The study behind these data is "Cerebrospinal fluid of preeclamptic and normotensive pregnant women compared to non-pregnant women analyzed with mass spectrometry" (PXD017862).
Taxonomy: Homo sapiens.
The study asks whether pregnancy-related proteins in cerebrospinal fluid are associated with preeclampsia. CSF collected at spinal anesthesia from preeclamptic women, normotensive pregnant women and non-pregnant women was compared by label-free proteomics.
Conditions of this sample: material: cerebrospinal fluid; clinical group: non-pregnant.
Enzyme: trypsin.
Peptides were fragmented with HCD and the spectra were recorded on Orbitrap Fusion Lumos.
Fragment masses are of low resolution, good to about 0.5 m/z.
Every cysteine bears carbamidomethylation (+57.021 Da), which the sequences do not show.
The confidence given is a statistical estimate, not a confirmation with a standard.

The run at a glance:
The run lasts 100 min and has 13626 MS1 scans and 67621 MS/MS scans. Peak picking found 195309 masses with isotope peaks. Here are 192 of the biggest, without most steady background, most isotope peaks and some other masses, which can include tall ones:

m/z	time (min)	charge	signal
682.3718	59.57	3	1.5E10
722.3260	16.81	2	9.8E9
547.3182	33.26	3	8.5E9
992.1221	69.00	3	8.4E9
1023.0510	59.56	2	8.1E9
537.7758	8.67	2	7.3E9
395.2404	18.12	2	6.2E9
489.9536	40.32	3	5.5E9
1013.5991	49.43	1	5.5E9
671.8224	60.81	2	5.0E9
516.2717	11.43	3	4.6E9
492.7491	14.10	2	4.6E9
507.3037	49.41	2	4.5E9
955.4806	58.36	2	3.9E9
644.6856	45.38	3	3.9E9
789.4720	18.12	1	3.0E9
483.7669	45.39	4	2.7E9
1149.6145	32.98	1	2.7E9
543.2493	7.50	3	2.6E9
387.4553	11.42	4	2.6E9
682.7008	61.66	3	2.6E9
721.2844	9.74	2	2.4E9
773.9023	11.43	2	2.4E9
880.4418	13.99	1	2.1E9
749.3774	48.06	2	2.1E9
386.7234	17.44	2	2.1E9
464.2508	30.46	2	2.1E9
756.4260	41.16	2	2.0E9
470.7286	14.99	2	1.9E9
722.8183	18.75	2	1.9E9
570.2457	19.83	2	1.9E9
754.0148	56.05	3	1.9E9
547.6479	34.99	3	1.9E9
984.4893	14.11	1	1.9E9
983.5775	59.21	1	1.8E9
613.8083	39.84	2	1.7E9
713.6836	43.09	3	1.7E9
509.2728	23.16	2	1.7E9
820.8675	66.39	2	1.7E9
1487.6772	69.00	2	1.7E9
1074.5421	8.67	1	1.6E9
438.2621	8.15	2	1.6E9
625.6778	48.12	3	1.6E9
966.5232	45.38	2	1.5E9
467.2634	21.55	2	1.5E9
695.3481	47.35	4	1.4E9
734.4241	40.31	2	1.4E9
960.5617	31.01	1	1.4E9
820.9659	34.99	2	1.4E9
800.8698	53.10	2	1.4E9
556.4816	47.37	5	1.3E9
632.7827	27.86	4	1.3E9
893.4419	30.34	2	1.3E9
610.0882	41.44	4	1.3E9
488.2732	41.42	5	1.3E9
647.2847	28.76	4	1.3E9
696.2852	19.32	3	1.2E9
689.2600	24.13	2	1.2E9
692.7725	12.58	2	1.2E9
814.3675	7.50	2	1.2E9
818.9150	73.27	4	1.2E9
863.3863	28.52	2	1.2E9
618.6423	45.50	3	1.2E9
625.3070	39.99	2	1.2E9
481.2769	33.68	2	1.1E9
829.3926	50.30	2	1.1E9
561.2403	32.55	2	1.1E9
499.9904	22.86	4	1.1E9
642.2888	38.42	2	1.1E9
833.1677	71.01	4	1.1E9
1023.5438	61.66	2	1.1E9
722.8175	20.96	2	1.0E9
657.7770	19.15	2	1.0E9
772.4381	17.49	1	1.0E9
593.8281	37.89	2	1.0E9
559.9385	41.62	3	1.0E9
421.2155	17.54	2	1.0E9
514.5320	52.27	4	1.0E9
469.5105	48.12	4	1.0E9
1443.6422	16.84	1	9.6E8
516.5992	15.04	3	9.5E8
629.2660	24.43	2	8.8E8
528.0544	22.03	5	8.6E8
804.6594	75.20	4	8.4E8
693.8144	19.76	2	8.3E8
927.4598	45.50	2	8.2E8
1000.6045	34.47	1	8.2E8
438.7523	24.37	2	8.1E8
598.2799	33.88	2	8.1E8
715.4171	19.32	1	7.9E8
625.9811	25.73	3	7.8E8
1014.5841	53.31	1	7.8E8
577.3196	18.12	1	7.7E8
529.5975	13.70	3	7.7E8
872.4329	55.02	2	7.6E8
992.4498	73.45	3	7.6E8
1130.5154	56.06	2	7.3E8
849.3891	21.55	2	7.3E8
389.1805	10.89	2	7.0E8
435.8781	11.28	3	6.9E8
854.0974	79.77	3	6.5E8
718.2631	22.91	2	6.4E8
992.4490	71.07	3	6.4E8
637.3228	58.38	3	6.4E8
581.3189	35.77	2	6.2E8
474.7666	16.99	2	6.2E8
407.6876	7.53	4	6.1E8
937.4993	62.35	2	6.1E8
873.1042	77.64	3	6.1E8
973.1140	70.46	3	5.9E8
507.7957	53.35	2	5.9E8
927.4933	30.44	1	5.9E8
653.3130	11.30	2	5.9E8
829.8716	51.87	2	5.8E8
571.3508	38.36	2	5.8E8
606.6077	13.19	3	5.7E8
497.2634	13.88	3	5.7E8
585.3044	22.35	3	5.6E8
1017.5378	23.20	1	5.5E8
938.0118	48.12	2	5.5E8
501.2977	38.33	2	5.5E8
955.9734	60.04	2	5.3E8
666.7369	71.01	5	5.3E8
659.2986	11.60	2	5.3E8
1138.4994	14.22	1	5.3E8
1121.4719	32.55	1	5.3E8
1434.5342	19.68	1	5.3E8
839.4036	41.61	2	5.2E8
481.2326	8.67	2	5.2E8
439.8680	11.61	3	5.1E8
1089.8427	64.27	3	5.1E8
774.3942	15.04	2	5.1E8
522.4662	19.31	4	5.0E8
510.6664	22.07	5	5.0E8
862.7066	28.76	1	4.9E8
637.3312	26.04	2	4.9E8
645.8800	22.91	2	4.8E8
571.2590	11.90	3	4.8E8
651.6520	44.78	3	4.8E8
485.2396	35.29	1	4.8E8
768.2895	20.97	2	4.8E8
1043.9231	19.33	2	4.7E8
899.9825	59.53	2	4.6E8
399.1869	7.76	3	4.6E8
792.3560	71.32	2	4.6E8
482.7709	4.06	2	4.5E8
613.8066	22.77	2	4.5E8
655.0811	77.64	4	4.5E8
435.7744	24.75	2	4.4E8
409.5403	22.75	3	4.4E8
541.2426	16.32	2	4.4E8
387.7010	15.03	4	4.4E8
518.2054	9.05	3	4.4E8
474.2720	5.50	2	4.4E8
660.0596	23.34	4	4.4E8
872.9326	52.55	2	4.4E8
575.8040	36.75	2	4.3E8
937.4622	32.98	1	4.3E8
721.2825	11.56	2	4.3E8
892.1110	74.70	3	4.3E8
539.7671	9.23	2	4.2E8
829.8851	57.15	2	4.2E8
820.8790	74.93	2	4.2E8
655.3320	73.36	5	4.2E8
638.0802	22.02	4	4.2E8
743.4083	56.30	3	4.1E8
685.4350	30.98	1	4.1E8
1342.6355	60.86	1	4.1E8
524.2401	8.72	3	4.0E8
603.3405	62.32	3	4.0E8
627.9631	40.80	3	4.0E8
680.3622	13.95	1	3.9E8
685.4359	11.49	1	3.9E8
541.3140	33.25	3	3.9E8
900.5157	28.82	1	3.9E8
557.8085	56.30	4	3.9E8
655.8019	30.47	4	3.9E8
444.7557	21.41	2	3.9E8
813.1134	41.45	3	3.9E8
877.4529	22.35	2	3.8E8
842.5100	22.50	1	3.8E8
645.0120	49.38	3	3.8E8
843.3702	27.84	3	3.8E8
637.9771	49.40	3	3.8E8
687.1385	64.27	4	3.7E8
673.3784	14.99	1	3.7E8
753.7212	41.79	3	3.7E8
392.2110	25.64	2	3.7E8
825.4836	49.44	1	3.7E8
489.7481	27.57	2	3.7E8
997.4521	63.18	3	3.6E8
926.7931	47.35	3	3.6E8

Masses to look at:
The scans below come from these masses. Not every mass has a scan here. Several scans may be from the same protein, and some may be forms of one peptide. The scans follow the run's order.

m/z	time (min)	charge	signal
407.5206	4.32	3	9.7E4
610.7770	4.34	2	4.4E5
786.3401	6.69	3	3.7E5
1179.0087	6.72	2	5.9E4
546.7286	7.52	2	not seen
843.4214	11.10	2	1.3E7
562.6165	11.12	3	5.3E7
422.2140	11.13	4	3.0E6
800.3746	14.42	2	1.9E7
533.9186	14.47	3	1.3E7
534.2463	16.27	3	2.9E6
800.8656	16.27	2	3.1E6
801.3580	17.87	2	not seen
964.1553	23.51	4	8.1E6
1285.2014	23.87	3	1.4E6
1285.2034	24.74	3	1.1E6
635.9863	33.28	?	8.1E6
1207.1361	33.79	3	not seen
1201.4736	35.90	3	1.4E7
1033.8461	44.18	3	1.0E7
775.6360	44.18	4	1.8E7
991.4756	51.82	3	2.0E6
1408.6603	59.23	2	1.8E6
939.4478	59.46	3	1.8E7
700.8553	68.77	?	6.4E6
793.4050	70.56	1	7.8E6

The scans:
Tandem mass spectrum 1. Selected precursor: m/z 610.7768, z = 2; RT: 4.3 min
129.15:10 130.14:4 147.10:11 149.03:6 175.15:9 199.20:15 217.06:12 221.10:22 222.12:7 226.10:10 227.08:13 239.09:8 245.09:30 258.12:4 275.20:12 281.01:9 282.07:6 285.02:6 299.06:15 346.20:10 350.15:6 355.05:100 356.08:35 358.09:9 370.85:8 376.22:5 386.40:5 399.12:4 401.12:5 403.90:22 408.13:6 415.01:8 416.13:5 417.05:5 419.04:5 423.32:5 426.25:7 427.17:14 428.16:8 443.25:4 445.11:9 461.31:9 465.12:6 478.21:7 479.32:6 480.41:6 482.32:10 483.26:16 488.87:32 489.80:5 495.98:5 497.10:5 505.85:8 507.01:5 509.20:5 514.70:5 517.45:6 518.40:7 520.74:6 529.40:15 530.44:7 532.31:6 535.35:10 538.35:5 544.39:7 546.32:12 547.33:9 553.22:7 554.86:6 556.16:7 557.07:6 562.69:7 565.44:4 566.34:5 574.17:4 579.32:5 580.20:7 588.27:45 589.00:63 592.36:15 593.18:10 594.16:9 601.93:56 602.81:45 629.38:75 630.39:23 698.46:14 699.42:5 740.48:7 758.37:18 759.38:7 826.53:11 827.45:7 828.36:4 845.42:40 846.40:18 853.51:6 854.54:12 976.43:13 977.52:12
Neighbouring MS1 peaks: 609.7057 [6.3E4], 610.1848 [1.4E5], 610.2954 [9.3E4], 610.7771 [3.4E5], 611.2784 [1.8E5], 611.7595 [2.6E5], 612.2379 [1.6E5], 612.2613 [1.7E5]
Candidate: EDMSEPQEKK
Reliability: 99%
Annotation:
mz,ion
147.10,y1 +K
275.20,y2 +K
532.31,y4 +QE
629.38,y5 +P
758.37,y6 +E
845.42,y7 +S
976.43,y8 +M
488.87,y8(2+)
546.32,y9(2+) +D
245.09,b2 +ED
376.22,b3 +M
258.12,y2-NH3
740.48,y6-H2O
227.08,b2-H2O
358.09,b3-H2O
445.11,b4-H2O
574.17,b5-H2O
217.06,a2
601.93,precursor-H2O(2+)
630.39,y5 iso1
759.38,y6 iso1
846.40,y7 iso1

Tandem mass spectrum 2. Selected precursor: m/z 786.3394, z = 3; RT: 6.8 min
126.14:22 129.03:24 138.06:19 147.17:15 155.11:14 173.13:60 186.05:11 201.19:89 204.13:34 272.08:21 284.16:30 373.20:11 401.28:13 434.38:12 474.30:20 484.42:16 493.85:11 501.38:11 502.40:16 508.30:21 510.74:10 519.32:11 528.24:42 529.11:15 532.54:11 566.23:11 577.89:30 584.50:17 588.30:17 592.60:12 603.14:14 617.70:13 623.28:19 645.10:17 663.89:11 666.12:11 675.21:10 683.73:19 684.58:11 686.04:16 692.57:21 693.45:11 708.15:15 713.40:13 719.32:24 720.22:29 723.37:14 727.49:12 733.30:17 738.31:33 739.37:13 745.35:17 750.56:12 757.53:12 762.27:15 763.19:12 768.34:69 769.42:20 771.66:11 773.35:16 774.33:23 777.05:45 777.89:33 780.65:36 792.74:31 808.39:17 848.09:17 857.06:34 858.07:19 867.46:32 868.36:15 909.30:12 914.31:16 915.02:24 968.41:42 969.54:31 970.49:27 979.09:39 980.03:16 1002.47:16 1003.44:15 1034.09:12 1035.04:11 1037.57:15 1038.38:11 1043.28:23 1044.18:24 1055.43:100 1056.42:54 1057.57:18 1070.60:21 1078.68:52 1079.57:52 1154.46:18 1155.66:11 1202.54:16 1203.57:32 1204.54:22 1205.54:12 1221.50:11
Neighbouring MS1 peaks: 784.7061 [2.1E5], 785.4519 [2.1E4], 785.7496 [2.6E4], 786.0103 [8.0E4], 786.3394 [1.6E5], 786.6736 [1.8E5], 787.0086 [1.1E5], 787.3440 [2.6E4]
Candidate: AEAEEN(+0.98)EKETAVSTEDDSHHK
Reliability: 95%
Annotation:
mz,ion
147.17,y1 +K
284.16,y2 +H
508.30,y4 +SH
623.28,y5 +D
738.31,y6 +D
867.46,y7 +E
968.41,y8 +T
1055.43,y9 +S
1154.46,y10 +V
577.89,y10(2+)
663.89,y12(2+) +TA
792.74,y14(2+) +KE
857.06,y15(2+) +E
914.31,y16(2+) +N(+0.98)
979.09,y17(2+) +E
272.08,b3 +AEA
774.33,b7
1203.57,b11
1037.57,b19(2+)
173.13,a2
373.20,a4
201.19,b2 or b4(2+)
780.65,precursor-H2O(3+)
739.37,y6 iso1
868.36,y7 iso1
969.54,y8 iso1
1056.42,y9 iso1
1155.66,y10 iso1
1204.54,b11 iso1

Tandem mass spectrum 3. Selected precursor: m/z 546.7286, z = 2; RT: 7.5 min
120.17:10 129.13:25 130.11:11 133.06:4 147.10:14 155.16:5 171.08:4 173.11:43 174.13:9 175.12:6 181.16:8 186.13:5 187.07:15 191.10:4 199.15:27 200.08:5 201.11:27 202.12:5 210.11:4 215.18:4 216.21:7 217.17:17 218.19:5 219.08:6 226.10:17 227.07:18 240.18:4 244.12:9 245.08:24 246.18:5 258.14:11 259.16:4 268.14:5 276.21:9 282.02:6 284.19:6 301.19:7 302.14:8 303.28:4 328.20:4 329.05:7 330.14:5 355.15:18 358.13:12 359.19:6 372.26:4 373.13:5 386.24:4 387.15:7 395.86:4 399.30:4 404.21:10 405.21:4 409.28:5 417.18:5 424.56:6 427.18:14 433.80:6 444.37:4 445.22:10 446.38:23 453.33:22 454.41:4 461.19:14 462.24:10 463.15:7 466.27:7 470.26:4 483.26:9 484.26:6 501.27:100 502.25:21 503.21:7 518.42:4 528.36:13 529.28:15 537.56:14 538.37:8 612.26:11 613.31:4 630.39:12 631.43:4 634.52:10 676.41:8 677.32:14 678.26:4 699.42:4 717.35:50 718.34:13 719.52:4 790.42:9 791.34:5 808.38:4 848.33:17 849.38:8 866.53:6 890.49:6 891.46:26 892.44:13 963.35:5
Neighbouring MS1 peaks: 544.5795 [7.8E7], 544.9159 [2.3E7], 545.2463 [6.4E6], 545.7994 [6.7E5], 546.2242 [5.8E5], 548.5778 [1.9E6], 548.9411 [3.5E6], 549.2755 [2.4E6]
Relative to scan 1, the neutral mass is about 128.10 Da lighter. The peaks in common include that scan's b2 and y1. Moved by the same mass: that scan's y4 to 404.21 (y3 here), y5 to 501.27 (y4 here), y6 to 630.39 (y5 here), y7 to 717.35 (y6 here), y8 to 848.33 (y7 here).
Candidate: EDMSEPQEK
Reliability: 99%
Annotation:
mz,ion
147.10,y1 +K
276.21,y2 +E
404.21,y3 +Q
501.27,y4 +P
630.39,y5 +E
717.35,y6 +S
848.33,y7 +M
963.35,y8 +D
245.08,b2 +ED
463.15,b4 +MS
129.13,y1-H2O
258.14,y2-H2O
386.24,y3-H2O
387.15,y3-NH3
483.26,y4-H2O
612.26,y5-H2O
699.42,y6-H2O
227.07,b2-H2O
358.13,b3-H2O
445.22,b4-H2O
217.17,a2
405.21,y3 iso1
502.25,y4 iso1
631.43,y5 iso1
718.34,y6 iso1
849.38,y7 iso1

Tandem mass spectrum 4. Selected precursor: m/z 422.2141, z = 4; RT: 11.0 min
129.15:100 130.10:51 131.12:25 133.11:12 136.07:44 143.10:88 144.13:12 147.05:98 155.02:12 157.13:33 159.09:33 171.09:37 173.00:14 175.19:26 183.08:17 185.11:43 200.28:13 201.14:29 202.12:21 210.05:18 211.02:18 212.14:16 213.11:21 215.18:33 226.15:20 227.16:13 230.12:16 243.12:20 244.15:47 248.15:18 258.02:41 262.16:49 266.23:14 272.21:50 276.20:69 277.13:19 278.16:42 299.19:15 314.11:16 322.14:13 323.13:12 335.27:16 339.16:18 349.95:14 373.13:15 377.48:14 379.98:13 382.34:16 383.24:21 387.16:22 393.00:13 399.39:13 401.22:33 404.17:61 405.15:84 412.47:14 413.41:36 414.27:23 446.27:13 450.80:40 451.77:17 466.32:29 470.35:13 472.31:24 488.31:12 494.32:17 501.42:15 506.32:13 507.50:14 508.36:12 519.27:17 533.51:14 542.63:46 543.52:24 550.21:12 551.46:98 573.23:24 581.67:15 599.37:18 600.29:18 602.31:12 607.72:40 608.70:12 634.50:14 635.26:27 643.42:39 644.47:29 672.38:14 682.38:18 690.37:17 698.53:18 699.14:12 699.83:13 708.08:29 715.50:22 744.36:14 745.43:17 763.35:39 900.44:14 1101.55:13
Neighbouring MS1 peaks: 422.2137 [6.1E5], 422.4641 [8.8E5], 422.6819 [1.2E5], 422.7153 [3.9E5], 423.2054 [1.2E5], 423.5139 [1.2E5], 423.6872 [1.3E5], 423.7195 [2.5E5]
Candidate: TGLEAISNHKETEEK
Reliability: 99%
Annotation:
mz,ion
147.05,y1 +K
276.20,y2 +E
405.15,y3 +E
506.32,y4 +T
635.26,y5 +E
763.35,y6 +K
382.34,y6(2+)
900.44,y7 +H
450.80,y7(2+)
1101.55,y9 +SN
551.46,y9(2+)
607.72,y10(2+) +I
643.42,y11(2+) +A
708.08,y12(2+) +E
159.09,b2 +TG
272.21,b3 +L
401.22,b4 +E
672.38,b7 +AIS
129.15,y1-H2O
387.16,y3-H2O
244.15,a3
472.31,b5 or y12(3+)

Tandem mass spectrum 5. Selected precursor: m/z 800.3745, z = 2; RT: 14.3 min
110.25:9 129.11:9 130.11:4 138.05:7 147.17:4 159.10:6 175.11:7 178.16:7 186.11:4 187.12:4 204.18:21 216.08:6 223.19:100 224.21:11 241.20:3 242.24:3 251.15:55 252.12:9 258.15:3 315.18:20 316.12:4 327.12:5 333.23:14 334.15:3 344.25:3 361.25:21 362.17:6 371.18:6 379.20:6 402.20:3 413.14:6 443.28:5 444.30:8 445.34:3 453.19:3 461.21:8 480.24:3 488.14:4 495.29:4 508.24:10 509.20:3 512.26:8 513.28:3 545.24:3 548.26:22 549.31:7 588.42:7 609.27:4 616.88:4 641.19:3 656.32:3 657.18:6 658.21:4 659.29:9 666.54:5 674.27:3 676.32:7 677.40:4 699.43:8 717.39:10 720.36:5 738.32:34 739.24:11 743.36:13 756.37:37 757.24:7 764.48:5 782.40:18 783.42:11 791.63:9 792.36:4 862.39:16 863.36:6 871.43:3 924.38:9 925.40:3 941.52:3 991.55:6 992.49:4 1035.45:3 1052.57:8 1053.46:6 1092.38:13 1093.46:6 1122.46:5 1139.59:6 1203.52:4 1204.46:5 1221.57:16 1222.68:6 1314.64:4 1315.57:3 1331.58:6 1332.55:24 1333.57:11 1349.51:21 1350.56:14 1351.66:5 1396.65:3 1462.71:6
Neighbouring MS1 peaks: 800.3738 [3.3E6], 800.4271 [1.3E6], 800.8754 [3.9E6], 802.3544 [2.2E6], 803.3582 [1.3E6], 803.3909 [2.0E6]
Candidate: HIQETEWQSQEGK
Reliability: 99%
Annotation:
mz,ion
147.17,y1 +K
204.18,y2 +G
333.23,y3 +E
461.21,y4 +Q
548.26,y5 +S
676.32,y6 +Q
862.39,y7 +W
991.55,y8 +E
1092.38,y9 +T
1221.57,y10 +E
1349.51,y11 +Q
1462.71,y12 +I
251.15,b2 +HI
379.20,b3 +Q
508.24,b4 +E
609.27,b5 +T
738.32,b6 +E
924.38,b7 +W
1052.57,b8 +Q
1139.59,b9 +S
1396.65,b11 +QE
129.11,y1-H2O
186.11,y2-H2O
315.18,y3-H2O
443.28,y4-H2O
659.29,y6-NH3
1203.52,y10-H2O
1204.46,y10-NH3
1331.58,y11-H2O
1332.55,y11-NH3
361.25,b3-H2O
720.36,b6-H2O
1035.45,b8-NH3
1122.46,b9-NH3
223.19,a2
480.24,a4
791.63,precursor-H2O(2+)
159.10,imm(W)
509.20,b4 iso1
549.31,y5 iso1
677.40,y6 iso1
739.24,b6 iso1
863.36,y7 iso1
925.40,b7 iso1
992.49,y8 iso1
1053.46,b8 iso1
1093.46,y9 iso1
1222.68,y10 iso1
1333.57,y11-NH3 iso1
1350.56,y11 iso1

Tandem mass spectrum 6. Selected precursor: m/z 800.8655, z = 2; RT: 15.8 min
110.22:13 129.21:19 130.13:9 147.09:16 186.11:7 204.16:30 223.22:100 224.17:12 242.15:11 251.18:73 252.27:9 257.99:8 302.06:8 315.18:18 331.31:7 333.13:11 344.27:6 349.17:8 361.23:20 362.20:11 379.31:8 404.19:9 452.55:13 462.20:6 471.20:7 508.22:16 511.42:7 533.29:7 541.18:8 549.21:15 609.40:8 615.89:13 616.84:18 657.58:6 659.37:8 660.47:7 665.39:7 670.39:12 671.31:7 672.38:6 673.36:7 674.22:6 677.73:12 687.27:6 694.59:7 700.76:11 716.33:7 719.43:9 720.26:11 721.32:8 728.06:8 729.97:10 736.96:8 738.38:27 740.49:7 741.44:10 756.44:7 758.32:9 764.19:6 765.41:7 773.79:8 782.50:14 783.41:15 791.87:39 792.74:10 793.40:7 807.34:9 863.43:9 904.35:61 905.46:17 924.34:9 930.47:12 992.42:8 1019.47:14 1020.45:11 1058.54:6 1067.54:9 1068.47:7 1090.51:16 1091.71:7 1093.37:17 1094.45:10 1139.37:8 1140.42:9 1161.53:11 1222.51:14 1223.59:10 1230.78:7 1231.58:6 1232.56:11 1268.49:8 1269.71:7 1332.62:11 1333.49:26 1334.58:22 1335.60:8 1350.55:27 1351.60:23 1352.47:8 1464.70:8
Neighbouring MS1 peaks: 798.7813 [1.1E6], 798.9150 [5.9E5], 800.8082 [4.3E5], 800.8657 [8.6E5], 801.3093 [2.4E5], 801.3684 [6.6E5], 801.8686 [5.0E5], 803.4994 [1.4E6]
Against scan 5, this peptide measures about 0.98 Da heavier. The peaks in common include that scan's b4, b5, b6, b7, b9, y1, y2 and y3.
Candidate: HIQETEWQSQ(+0.98)EGK
Reliability: 99%
Annotation:
mz,ion
147.09,y1 +K
204.16,y2 +G
333.13,y3 +E
462.20,y4 +Q(+0.98)
549.21,y5 +S
863.43,y7 +WQ
992.42,y8 +E
1093.37,y9 +T
1222.51,y10 +E
1350.55,y11 +Q
251.18,b2 +HI
379.31,b3 +Q
508.22,b4 +E
609.40,b5 +T
738.38,b6 +E
924.34,b7 +W
1139.37,b9 +QS
1268.49,b10 +Q(+0.98)
186.11,y2-H2O
315.18,y3-H2O
659.37,y6-H2O
1333.49,y11-NH3
361.23,b3-H2O
720.26,b6-H2O
223.22,a2
791.87,precursor-H2O(2+)
1094.45,y9 iso1
1223.59,y10 iso1
1334.58,y11-NH3 iso1
1351.60,y11 iso1

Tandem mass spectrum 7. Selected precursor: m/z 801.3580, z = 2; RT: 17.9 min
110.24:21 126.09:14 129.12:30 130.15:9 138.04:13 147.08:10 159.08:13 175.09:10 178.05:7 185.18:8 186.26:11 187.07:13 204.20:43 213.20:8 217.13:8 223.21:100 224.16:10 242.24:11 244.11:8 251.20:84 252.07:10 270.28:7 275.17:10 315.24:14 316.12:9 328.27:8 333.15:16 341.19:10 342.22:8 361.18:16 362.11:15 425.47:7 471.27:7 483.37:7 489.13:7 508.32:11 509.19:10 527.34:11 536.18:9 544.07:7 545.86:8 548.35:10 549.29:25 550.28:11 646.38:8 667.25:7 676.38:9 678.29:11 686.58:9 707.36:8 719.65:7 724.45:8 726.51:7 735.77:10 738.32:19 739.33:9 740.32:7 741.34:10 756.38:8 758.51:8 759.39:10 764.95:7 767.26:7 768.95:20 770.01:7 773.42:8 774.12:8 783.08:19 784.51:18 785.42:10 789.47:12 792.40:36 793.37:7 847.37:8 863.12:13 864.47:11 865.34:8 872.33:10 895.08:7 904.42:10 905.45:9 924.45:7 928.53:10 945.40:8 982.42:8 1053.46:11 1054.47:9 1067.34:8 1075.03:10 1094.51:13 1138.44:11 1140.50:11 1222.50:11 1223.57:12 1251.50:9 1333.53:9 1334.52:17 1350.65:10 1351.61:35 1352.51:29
Against scan 6, the neutral mass is about 0.98 Da heavier. The peaks in common include that scan's b2, b4, b6, b7, y1, y2, y3 and y5.
Candidate: HIQETEWQ(+0.98)SQ(+0.98)EGK
Reliability: 99%
Annotation:
mz,ion
147.08,y1 +K
204.20,y2 +G
333.15,y3 +E
549.29,y5 +SQ(+0.98)
678.29,y6 +Q(+0.98)
864.47,y7 +W
1094.51,y9 +TE
1223.57,y10 +E
1351.61,y11 +Q
676.38,y11(2+)
251.20,b2 +HI
508.32,b4 +QE
738.32,b6 +TE
924.45,b7 +W
1053.46,b8 +Q(+0.98)
1140.50,b9 +S
129.12,y1-H2O
186.26,y2-H2O
315.24,y3-H2O
847.37,y7-NH3
361.18,b3-H2O
1251.50,b10-H2O
223.21,a2
792.40,precursor-H2O(2+)
159.08,imm(W)
550.28,y5 iso1
739.33,b6 iso1
865.34,y7 iso1
1352.51,y11 iso1

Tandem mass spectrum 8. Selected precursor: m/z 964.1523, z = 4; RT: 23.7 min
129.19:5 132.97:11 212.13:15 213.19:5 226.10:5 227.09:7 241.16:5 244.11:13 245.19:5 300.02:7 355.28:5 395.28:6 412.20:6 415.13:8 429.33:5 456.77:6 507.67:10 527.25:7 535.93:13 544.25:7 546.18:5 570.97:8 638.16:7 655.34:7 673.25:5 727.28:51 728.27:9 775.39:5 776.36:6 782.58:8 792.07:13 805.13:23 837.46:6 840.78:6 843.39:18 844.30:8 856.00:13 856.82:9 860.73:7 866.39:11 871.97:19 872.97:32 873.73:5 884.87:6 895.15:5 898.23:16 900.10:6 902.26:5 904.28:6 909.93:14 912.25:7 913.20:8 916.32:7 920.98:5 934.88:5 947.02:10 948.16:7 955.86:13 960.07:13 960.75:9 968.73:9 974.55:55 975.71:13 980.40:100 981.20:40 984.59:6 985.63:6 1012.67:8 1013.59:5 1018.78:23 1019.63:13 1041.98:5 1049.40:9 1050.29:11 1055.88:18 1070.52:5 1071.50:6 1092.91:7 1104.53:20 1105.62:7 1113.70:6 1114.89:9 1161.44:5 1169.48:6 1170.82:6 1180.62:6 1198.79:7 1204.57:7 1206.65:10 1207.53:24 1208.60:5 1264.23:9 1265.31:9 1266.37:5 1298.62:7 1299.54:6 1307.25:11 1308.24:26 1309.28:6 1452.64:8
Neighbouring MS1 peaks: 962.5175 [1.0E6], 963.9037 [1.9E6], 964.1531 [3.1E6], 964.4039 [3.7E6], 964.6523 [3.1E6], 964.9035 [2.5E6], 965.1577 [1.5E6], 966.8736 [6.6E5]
Candidate: DQGNQ(+0.98)EQDPNISN(+0.98)GEEEEEKEPGEVGTHNDNQER
Reliability: 50%
Not ruled out: DQGNQ(+0.98)EQDPNISNGEEEEEKEPGEVGTHNDNQER at M+1 [10%]; DQGN(+0.98)QEQDPNISN(+0.98)GEEEEEKEPGEVGTHNDNQER [10%]; DQGNQ(+0.98)EQDPNISNGEEEEEKEPGEVGTHN(+0.98)DNQER [10%]
Annotation, assuming the first:
mz,ion
546.18,y4
775.39,y6 +ND
912.25,y7 +H
1070.52,y9 +GT
535.93,y9(2+)
1298.62,y11 +EV
1452.64,y13 +PG
727.28,y13(2+)
984.59,y17(2+)
1049.40,y18(2+) +E
1113.70,y19(2+) +E
1206.65,y21(2+) +GE
1264.23,y22(2+) +N(+0.98)
843.39,y22(3+)
909.93,y24(3+) +IS
980.40,y26(3+) +PN
1018.78,y27(3+) +D
244.11,b2 +DQ
415.13,b4 +GN
544.25,b5 +Q(+0.98)
673.25,b6 +E
916.32,b8 +QD
226.10,b2-H2O
227.09,b2-NH3
898.23,b8-H2O
1104.53,y29(3+) or y19-H2O(2+)
1299.54,y11 iso1

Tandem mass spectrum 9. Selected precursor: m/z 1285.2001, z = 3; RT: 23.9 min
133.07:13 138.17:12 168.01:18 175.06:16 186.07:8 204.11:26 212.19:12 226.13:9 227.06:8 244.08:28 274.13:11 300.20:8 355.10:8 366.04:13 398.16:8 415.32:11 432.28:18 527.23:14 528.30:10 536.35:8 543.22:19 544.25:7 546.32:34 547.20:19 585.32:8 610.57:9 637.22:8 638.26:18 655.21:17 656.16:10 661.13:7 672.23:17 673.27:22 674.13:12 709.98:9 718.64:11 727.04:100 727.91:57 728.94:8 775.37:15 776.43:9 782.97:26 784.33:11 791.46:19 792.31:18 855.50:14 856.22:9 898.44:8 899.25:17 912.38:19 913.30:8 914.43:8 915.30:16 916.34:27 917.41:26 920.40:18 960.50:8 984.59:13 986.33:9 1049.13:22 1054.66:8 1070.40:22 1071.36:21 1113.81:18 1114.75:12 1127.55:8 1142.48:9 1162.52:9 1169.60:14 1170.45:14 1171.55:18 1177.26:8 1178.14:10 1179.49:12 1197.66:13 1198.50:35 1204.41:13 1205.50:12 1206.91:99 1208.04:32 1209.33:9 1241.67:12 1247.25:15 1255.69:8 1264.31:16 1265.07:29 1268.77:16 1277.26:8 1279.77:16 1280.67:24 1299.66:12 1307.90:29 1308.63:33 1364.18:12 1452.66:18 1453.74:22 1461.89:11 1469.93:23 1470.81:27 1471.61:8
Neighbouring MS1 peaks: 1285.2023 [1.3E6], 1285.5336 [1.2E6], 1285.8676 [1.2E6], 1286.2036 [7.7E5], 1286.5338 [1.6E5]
Candidate: DQGNQ(+0.98)EQDPNISN(+0.98)GEEEEEKEPGEVGTHNDNQER
Reliability: 70%
Not ruled out: DQGN(+0.98)QEQDPNISN(+0.98)GEEEEEKEPGEVGTHNDNQER [15%]
Positional isomers that this scan does not fully resolve.
Annotation, assuming the first:
mz,ion
175.06,y1 +R
432.28,y3 +QE
546.32,y4 +N
775.37,y6 +ND
912.38,y7 +H
1070.40,y9 +GT
1169.60,y10 +V
585.32,y10(2+)
1452.66,y13 +PGE
727.04,y13(2+)
791.46,y14(2+) +E
855.50,y15(2+) +K
984.59,y17(2+) +EE
1049.13,y18(2+) +E
1113.81,y19(2+) +E
1178.14,y20(2+) +E
1206.91,y21(2+) +G
1264.31,y22(2+) +N(+0.98)
1364.18,y24(2+) +IS
1469.93,y26(2+) +PN
244.08,b2 +DQ
544.25,b5 +GNQ(+0.98)
673.27,b6 +E
916.34,b8 +QD
1127.55,b10 +PN
226.13,b2-H2O
398.16,b4-NH3
655.21,b6-H2O
899.25,b8-NH3
674.13,b6 iso1
776.43,y6 iso1
913.30,y7 iso1

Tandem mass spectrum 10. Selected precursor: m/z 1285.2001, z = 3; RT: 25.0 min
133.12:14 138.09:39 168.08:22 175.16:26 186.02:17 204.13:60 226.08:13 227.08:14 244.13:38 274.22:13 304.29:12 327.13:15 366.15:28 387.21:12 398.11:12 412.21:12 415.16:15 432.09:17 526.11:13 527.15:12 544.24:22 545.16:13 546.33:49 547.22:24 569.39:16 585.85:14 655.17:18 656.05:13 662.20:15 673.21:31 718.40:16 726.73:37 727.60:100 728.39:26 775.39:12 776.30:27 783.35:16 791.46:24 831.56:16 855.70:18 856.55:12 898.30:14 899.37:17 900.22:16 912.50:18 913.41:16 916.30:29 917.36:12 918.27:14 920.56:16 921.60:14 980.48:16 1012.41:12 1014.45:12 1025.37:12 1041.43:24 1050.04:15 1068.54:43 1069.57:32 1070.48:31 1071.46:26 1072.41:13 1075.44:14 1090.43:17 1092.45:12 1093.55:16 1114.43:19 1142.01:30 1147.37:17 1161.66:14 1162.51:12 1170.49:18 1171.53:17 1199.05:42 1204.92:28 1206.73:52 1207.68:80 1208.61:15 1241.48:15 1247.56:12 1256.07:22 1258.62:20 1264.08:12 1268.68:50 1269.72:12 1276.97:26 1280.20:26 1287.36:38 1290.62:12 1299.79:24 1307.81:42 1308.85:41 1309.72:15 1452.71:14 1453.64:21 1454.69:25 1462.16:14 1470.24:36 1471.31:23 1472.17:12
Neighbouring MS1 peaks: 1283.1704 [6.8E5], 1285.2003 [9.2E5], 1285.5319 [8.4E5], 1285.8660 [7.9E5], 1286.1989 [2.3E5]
Candidate: DQGNQ(+0.98)EQDPNISNGEEEEEKEPGEVGTHNDN(+0.98)QER
Reliability: 50%
Not ruled out: DQGNQ(+0.98)EQDPNISNGEEEEEKEPGEVGTHNDNQ(+0.98)ER [25%]; DQGN(+0.98)QEQDPNISNGEEEEEKEPGEVGTHNDN(+0.98)QER [10%]; DQGNQ(+0.98)EQDPNISNGEEEEEKEPGEVGTHN(+0.98)DNQER [10%]
Positional isomers that this scan does not fully resolve.
Annotation, assuming the first:
mz,ion
175.16,y1 +R
304.29,y2 +E
432.09,y3 +Q
547.22,y4 +N(+0.98)
274.22,y4(2+)
662.20,y5 +D
776.30,y6 +N
913.41,y7 +H
1014.45,y8 +T
1071.46,y9 +G
1170.49,y10 +V
585.85,y10(2+)
1453.64,y13 +PGE
727.60,y13(2+)
920.56,y16(2+) +EKE
1114.43,y19(2+) +EEE
1206.73,y21(2+) +GE
1264.08,y22(2+) +N
1307.81,y23(2+) +S
244.13,b2 +DQ
415.16,b4 +GN
544.24,b5 +Q(+0.98)
673.21,b6 +E
916.30,b8 +QD
226.08,b2-H2O
227.08,b2-NH3
398.11,b4-NH3
655.17,b6-H2O
898.30,b8-H2O
1462.16,b27-H2O(2+)
917.36,b8 iso1
1171.53,y10 iso1

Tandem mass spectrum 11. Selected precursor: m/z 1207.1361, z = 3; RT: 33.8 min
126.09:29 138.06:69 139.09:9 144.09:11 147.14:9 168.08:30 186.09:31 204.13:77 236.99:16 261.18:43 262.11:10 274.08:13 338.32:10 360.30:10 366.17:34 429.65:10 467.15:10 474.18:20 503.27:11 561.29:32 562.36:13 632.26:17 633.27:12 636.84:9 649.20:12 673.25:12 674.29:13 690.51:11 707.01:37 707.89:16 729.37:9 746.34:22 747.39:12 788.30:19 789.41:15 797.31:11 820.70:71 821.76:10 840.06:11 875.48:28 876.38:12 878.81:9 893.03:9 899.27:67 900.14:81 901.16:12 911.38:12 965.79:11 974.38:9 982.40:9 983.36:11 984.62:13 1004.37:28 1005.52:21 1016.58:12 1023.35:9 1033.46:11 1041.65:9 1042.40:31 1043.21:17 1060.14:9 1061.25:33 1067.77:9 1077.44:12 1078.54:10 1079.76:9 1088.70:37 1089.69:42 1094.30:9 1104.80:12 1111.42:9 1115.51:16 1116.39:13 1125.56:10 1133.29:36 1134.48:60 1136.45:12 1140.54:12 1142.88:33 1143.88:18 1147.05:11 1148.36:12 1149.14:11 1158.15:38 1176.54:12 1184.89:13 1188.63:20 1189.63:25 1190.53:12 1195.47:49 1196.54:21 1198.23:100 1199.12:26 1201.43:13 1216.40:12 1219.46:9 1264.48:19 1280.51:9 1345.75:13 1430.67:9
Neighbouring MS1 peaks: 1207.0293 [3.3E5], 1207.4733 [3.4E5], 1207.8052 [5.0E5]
Candidate: M(+15.99)QEDEFDQGNQEQEDNSNAEMEEENASNVNK at M+1
Reliability: 30%
Not ruled out: M(+15.99)QEDEFDQ(+0.98)GNQEQEDNSNAEMEEENASNVNK [15%]; M(+15.99)QEDEFDQGNQEQ(+0.98)EDNSNAEMEEENASNVNK [10%]; M(+15.99)QEDEFDQGNQ(+0.98)EQEDNSNAEMEEENASNVNK [10%]
Annotation, assuming the first:
mz,ion
147.14,y1 +K
261.18,y2 +N
360.30,y3 +V
474.18,y4 +N
561.29,y5 +S
632.26,y6 +A
746.34,y7 +N
875.48,y8 +E
1004.37,y9 +E
1133.29,y10 +E
1264.48,y11 +M
649.20,b5
911.38,b7 +FD
729.37,y7-NH3
1115.51,y10-H2O
562.36,y5 iso1
747.39,y7 iso1
876.38,y8 iso1
1005.52,y9 iso1
1116.39,y10-H2O iso1

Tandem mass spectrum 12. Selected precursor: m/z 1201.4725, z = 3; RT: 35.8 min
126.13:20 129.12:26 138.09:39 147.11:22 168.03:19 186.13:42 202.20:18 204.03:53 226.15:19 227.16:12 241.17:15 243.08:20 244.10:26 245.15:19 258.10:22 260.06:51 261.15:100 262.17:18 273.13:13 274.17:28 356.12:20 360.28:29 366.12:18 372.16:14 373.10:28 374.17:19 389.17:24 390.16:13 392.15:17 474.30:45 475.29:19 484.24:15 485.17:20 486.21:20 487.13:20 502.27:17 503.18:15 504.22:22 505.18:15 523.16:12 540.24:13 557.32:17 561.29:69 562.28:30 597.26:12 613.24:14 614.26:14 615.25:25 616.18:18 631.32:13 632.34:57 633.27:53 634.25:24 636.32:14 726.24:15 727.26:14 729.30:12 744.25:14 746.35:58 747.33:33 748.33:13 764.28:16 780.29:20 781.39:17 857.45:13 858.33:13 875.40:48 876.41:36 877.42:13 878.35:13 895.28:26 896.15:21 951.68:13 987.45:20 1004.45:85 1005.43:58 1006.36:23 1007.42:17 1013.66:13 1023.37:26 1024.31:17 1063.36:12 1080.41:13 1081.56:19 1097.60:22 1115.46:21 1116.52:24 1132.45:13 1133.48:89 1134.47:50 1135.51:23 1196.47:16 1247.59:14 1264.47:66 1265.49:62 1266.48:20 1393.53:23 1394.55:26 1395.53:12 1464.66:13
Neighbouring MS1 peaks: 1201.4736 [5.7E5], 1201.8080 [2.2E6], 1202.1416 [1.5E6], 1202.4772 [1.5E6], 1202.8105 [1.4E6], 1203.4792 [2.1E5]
Candidate: MQEDEFDQGNQEQEDNSNAEMEEENASNVNK
Reliability: 98%
Annotation:
mz,ion
147.11,y1 +K
261.15,y2 +N
360.28,y3 +V
474.30,y4 +N
561.29,y5 +S
632.34,y6 +A
746.35,y7 +N
875.40,y8 +E
1004.45,y9 +E
1133.48,y10 +E
1264.47,y11 +M
1393.53,y12 +E
1464.66,y13 +A
260.06,b2 +MQ
389.17,b3 +E
504.22,b4 +D
780.29,b6 +EF
895.28,b7 +D
1023.37,b8 +Q
1080.41,b9 +G
129.12,y1-H2O
244.10,y2-NH3
729.30,y7-NH3
858.33,y8-NH3
987.45,y9-NH3
1115.46,y10-H2O
1116.52,y10-NH3
372.16,b3-NH3
487.13,b4-NH3
1063.36,b9-NH3
243.08,b2-NH3 or y2-H2O
615.25,y6-NH3 or b5-H2O
475.29,y4 iso1
562.28,y5 iso1
747.33,y7 iso1
1005.43,y9 iso1
1024.31,b8 iso1
1134.47,y10 iso1
1265.49,y11 iso1

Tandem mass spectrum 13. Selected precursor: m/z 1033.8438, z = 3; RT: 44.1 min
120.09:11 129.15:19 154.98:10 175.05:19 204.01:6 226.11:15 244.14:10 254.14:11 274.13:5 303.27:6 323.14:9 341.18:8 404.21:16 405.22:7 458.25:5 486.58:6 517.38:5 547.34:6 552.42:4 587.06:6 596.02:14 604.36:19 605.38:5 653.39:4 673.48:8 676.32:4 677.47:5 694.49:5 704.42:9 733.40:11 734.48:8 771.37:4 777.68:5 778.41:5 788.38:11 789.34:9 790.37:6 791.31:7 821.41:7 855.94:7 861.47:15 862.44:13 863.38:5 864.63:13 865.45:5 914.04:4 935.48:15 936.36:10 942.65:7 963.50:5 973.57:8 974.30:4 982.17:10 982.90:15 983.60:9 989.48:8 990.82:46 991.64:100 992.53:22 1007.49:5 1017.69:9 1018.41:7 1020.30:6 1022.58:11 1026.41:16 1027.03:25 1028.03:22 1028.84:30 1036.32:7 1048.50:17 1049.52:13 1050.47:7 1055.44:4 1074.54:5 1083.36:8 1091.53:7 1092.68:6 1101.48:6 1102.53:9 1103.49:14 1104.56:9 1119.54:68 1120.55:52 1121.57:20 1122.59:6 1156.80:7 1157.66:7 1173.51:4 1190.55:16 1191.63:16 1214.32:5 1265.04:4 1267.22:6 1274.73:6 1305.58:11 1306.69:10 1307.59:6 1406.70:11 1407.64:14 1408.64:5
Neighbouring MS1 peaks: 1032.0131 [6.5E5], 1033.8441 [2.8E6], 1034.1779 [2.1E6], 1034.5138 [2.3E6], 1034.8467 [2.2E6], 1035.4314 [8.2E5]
Candidate: KLSENTDFLAPGVSSFTDSNQQESITKR
Reliability: 99%
Annotation:
mz,ion
175.05,y1 +R
303.27,y2 +K
404.21,y3 +T
517.38,y4 +I
604.36,y5 +S
733.40,y6 +E
861.47,y7 +Q
989.48,y8 +Q
1103.49,y9 +N
1190.55,y10 +S
596.02,y10(2+)
1305.58,y11 +D
653.39,y11(2+)
1406.70,y12 +T
864.63,y15(2+) +SSF
914.04,y16(2+) +V
942.65,y17(2+) +G
990.82,y18(2+) +P
1026.41,y19(2+) +A
458.25,b4
788.38,b7 +NTD
935.48,b8 +F
1048.50,b9 +L
1119.54,b10 +A
1173.51,y10-NH3
982.17,y18-H2O(2+)
1017.69,y19-H2O(2+)
1101.48,b10-H2O
1102.53,b10-NH3
1091.53,a10
120.09,imm(F)
605.38,y5 iso1
936.36,b8 iso1
1049.52,b9 iso1
1104.56,y9 iso1
1120.55,b10 iso1
1306.69,y11 iso1

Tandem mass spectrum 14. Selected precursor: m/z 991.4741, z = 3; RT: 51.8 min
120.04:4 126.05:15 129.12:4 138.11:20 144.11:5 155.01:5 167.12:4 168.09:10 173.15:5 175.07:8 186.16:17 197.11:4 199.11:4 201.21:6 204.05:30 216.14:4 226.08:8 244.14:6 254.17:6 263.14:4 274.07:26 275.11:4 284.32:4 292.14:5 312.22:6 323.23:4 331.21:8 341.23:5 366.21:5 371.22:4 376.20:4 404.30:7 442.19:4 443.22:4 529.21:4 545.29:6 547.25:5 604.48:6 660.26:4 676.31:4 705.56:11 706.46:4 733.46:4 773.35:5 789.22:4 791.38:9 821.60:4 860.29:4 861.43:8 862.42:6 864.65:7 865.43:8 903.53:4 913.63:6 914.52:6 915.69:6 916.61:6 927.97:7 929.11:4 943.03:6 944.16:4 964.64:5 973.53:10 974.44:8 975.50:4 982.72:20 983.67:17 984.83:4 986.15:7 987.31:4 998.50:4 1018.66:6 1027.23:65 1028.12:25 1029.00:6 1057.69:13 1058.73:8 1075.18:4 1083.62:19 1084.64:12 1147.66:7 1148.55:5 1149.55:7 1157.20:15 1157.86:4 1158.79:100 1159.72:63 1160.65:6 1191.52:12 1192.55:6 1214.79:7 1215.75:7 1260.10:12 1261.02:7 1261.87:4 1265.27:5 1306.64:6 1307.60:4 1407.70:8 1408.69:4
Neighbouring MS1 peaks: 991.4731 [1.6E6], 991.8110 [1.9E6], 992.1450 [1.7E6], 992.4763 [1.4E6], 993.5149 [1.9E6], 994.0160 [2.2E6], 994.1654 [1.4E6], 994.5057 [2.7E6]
Candidate: LSENTDFLAPGVSSFTDSNQ(+0.98)QESITKR
Reliability: 40%
Not ruled out: LSENTDFLAPGVSSFTDSNQQ(+0.98)ESITKR [40%]; LSENTDFLAPGVSSFTDSN(+0.98)QQESITKR [15%]
Positional isomers that this scan does not fully resolve.
Annotation, assuming the first:
mz,ion
175.07,y1 +R
404.30,y3 +TK
604.48,y5 +SI
733.46,y6 +E
861.43,y7 +Q
1191.52,y10 +SNQ(+0.98)
1306.64,y11 +D
1407.70,y12 +T
943.03,y17(2+)
1027.23,y19(2+) +AP
1083.62,y20(2+) +L
1157.20,y21(2+) +F
1214.79,y22(2+) +D
1265.27,y23(2+) +T
201.21,b2 +LS
545.29,b5 +ENT
660.26,b6 +D
173.15,a2
973.53,y8-NH3 or b9-H2O
982.72,y18-H2O(2+) or b19-H2O(2+)
120.04,imm(F)
862.42,y7 iso1
1192.55,y10 iso1
1307.60,y11 iso1
1408.69,y12 iso1

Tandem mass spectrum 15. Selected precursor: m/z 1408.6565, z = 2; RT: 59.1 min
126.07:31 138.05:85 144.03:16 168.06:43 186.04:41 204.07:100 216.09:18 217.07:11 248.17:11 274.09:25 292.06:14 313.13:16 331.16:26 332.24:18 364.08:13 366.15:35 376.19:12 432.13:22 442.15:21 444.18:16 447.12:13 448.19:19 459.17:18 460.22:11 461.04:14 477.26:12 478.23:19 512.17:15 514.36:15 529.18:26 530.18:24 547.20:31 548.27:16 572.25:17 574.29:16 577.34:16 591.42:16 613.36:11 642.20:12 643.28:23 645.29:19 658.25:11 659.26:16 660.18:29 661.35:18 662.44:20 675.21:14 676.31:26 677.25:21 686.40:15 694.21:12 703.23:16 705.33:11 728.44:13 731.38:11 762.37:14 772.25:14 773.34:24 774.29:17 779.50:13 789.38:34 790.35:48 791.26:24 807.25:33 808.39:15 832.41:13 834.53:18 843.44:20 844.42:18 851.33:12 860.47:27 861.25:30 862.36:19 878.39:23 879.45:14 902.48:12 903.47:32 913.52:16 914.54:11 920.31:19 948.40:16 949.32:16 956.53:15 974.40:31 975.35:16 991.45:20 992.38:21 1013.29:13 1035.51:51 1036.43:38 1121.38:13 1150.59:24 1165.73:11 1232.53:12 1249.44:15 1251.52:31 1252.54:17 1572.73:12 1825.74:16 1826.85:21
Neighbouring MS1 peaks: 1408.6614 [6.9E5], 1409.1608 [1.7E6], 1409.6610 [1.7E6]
Candidate: LSENTDFLAPGVSSFTDSNQ(+0.98)QESITK
Reliability: 85%
Not ruled out: LSENTDFLAPGVSSFTDSN(+0.98)QQESITK [10%]; LSENTDFLAPGVSSFTDSNQQ(+0.98)ESITK [5%]
Positional isomers that this scan does not fully resolve.
Annotation, assuming the first:
mz,ion
248.17,y2 +TK
448.19,y4 +SI
577.34,y5 +E
705.33,y6 +Q
834.53,y7 +Q(+0.98)
948.40,y8 +N
1035.51,y9 +S
1150.59,y10 +D
1251.52,y11 +T
1572.73,y14 +SSF
1825.74,y17 +PGV
913.52,y17(2+)
444.18,b4
660.18,b6 +TD
807.25,b7 +F
920.31,b8 +L
991.45,b9 +A
642.20,b6-H2O
643.28,b6-NH3
789.38,b7-H2O
790.35,b7-NH3
902.48,b8-H2O
903.47,b8-NH3
974.40,b9-NH3
791.26,b7-NH3 iso1
808.39,b7 iso1
975.35,b9-NH3 iso1
1036.43,y9 iso1
1252.54,y11 iso1
1826.85,y17 iso1

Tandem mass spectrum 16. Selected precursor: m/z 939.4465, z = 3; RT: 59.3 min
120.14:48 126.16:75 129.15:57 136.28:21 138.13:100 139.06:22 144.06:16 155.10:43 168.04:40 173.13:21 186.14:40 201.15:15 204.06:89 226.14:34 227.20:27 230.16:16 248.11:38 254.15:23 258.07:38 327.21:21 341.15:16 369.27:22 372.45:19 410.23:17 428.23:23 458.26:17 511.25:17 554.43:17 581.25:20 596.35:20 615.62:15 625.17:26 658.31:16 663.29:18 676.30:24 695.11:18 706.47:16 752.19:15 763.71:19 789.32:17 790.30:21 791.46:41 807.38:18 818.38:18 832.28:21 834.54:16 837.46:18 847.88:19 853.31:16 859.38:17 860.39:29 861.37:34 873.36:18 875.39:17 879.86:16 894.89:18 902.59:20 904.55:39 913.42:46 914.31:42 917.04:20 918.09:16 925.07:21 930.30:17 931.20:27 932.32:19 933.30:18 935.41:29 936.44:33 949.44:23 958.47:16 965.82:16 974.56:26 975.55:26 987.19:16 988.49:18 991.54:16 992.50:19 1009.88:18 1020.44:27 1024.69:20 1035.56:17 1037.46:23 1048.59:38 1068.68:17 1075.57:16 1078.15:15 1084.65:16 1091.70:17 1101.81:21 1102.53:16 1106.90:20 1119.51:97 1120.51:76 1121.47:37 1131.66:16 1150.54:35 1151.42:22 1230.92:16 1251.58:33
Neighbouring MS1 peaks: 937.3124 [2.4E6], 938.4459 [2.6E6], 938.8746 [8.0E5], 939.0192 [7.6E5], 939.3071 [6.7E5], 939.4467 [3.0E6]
The same neutral mass as scan 15, at another charge and at about the same time. A modification may sit on another residue here, which would move the fragments between the two sites. The peaks in common include scan 15's b7, b9, y2, y7, y9, y10, y11 and y17(2+).
Candidate: LSENTDFLAPGVSSFTDSNQQ(+0.98)ESITK
Reliability: 70%
Not ruled out: LSENTDFLAPGVSSFTDSNQ(+0.98)QESITK [15%]
Positional isomers that this scan does not fully resolve.
Annotation, assuming the first:
mz,ion
248.11,y2 +TK
706.47,y6
834.54,y7 +Q
1035.56,y9 +SN
1150.54,y10 +D
1251.58,y11 +T
913.42,y17(2+)
201.15,b2 +LS
807.38,b7
991.54,b9 +LA
129.15,y1-H2O
230.16,y2-H2O
789.32,b7-H2O
790.30,b7-NH3
173.13,a2
120.14,imm(F)
1151.42,y10 iso1

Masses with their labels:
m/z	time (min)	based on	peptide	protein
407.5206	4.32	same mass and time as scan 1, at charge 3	EDMSEPQEKK	SPARCL1
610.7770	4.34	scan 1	EDMSEPQEKK	SPARCL1
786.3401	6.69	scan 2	AEAEEN(+0.98)EKETAVSTEDDSHHK	SPARCL1
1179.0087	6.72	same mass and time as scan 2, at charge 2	AEAEEN(+0.98)EKETAVSTEDDSHHK	SPARCL1
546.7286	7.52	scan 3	EDMSEPQEK	SPARCL1
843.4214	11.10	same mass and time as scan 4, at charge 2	TGLEAISNHKETEEK	SPARCL1
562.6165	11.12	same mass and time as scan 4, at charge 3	TGLEAISNHKETEEK	SPARCL1
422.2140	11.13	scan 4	TGLEAISNHKETEEK	SPARCL1
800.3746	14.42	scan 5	HIQETEWQSQEGK	SPARCL1
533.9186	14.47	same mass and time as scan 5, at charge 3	HIQETEWQSQEGK	SPARCL1
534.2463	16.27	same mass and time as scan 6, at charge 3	HIQETEWQSQ(+0.98)EGK	SPARCL1
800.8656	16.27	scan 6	HIQETEWQSQ(+0.98)EGK	SPARCL1
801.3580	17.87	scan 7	HIQETEWQ(+0.98)SQ(+0.98)EGK	SPARCL1
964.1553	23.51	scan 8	DQGNQ(+0.98)EQDPNISN(+0.98)GEEEEEKEPGEVGTHNDNQER (only a guess)	SPARCL1, if the peptide is right
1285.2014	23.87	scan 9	DQGNQ(+0.98)EQDPNISN(+0.98)GEEEEEKEPGEVGTHNDNQER (site uncertain)	SPARCL1
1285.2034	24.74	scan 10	DQGNQ(+0.98)EQDPNISNGEEEEEKEPGEVGTHNDN(+0.98)QER (site uncertain)	SPARCL1
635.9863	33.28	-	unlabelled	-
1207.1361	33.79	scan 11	M(+15.99)QEDEFDQGNQEQEDNSNAEMEEENASNVNK at M+1 (only a guess)	SPARCL1, if the peptide is right
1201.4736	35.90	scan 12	MQEDEFDQGNQEQEDNSNAEMEEENASNVNK	SPARCL1
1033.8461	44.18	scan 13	KLSENTDFLAPGVSSFTDSNQQESITKR	SPARCL1
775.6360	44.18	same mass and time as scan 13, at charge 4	KLSENTDFLAPGVSSFTDSNQQESITKR	SPARCL1
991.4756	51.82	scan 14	LSENTDFLAPGVSSFTDSNQ(+0.98)QESITKR (site uncertain)	SPARCL1
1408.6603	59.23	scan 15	LSENTDFLAPGVSSFTDSNQ(+0.98)QESITK (site uncertain)	SPARCL1
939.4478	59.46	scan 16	LSENTDFLAPGVSSFTDSNQQ(+0.98)ESITK (site uncertain)	SPARCL1
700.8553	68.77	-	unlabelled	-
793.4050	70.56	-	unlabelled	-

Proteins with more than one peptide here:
- Scans 1, 2, 3, 4, 5, 6, 7, 9, 10, 12, 13, 14, 15 and 16: 10 peptides of SPARC-like protein 1 (SPARCL1, Q14515). These scans cover residues 47-67, 124-160, 187-220 and 256-314 of its 664 residues. Scans 8 and 11 may belong here too.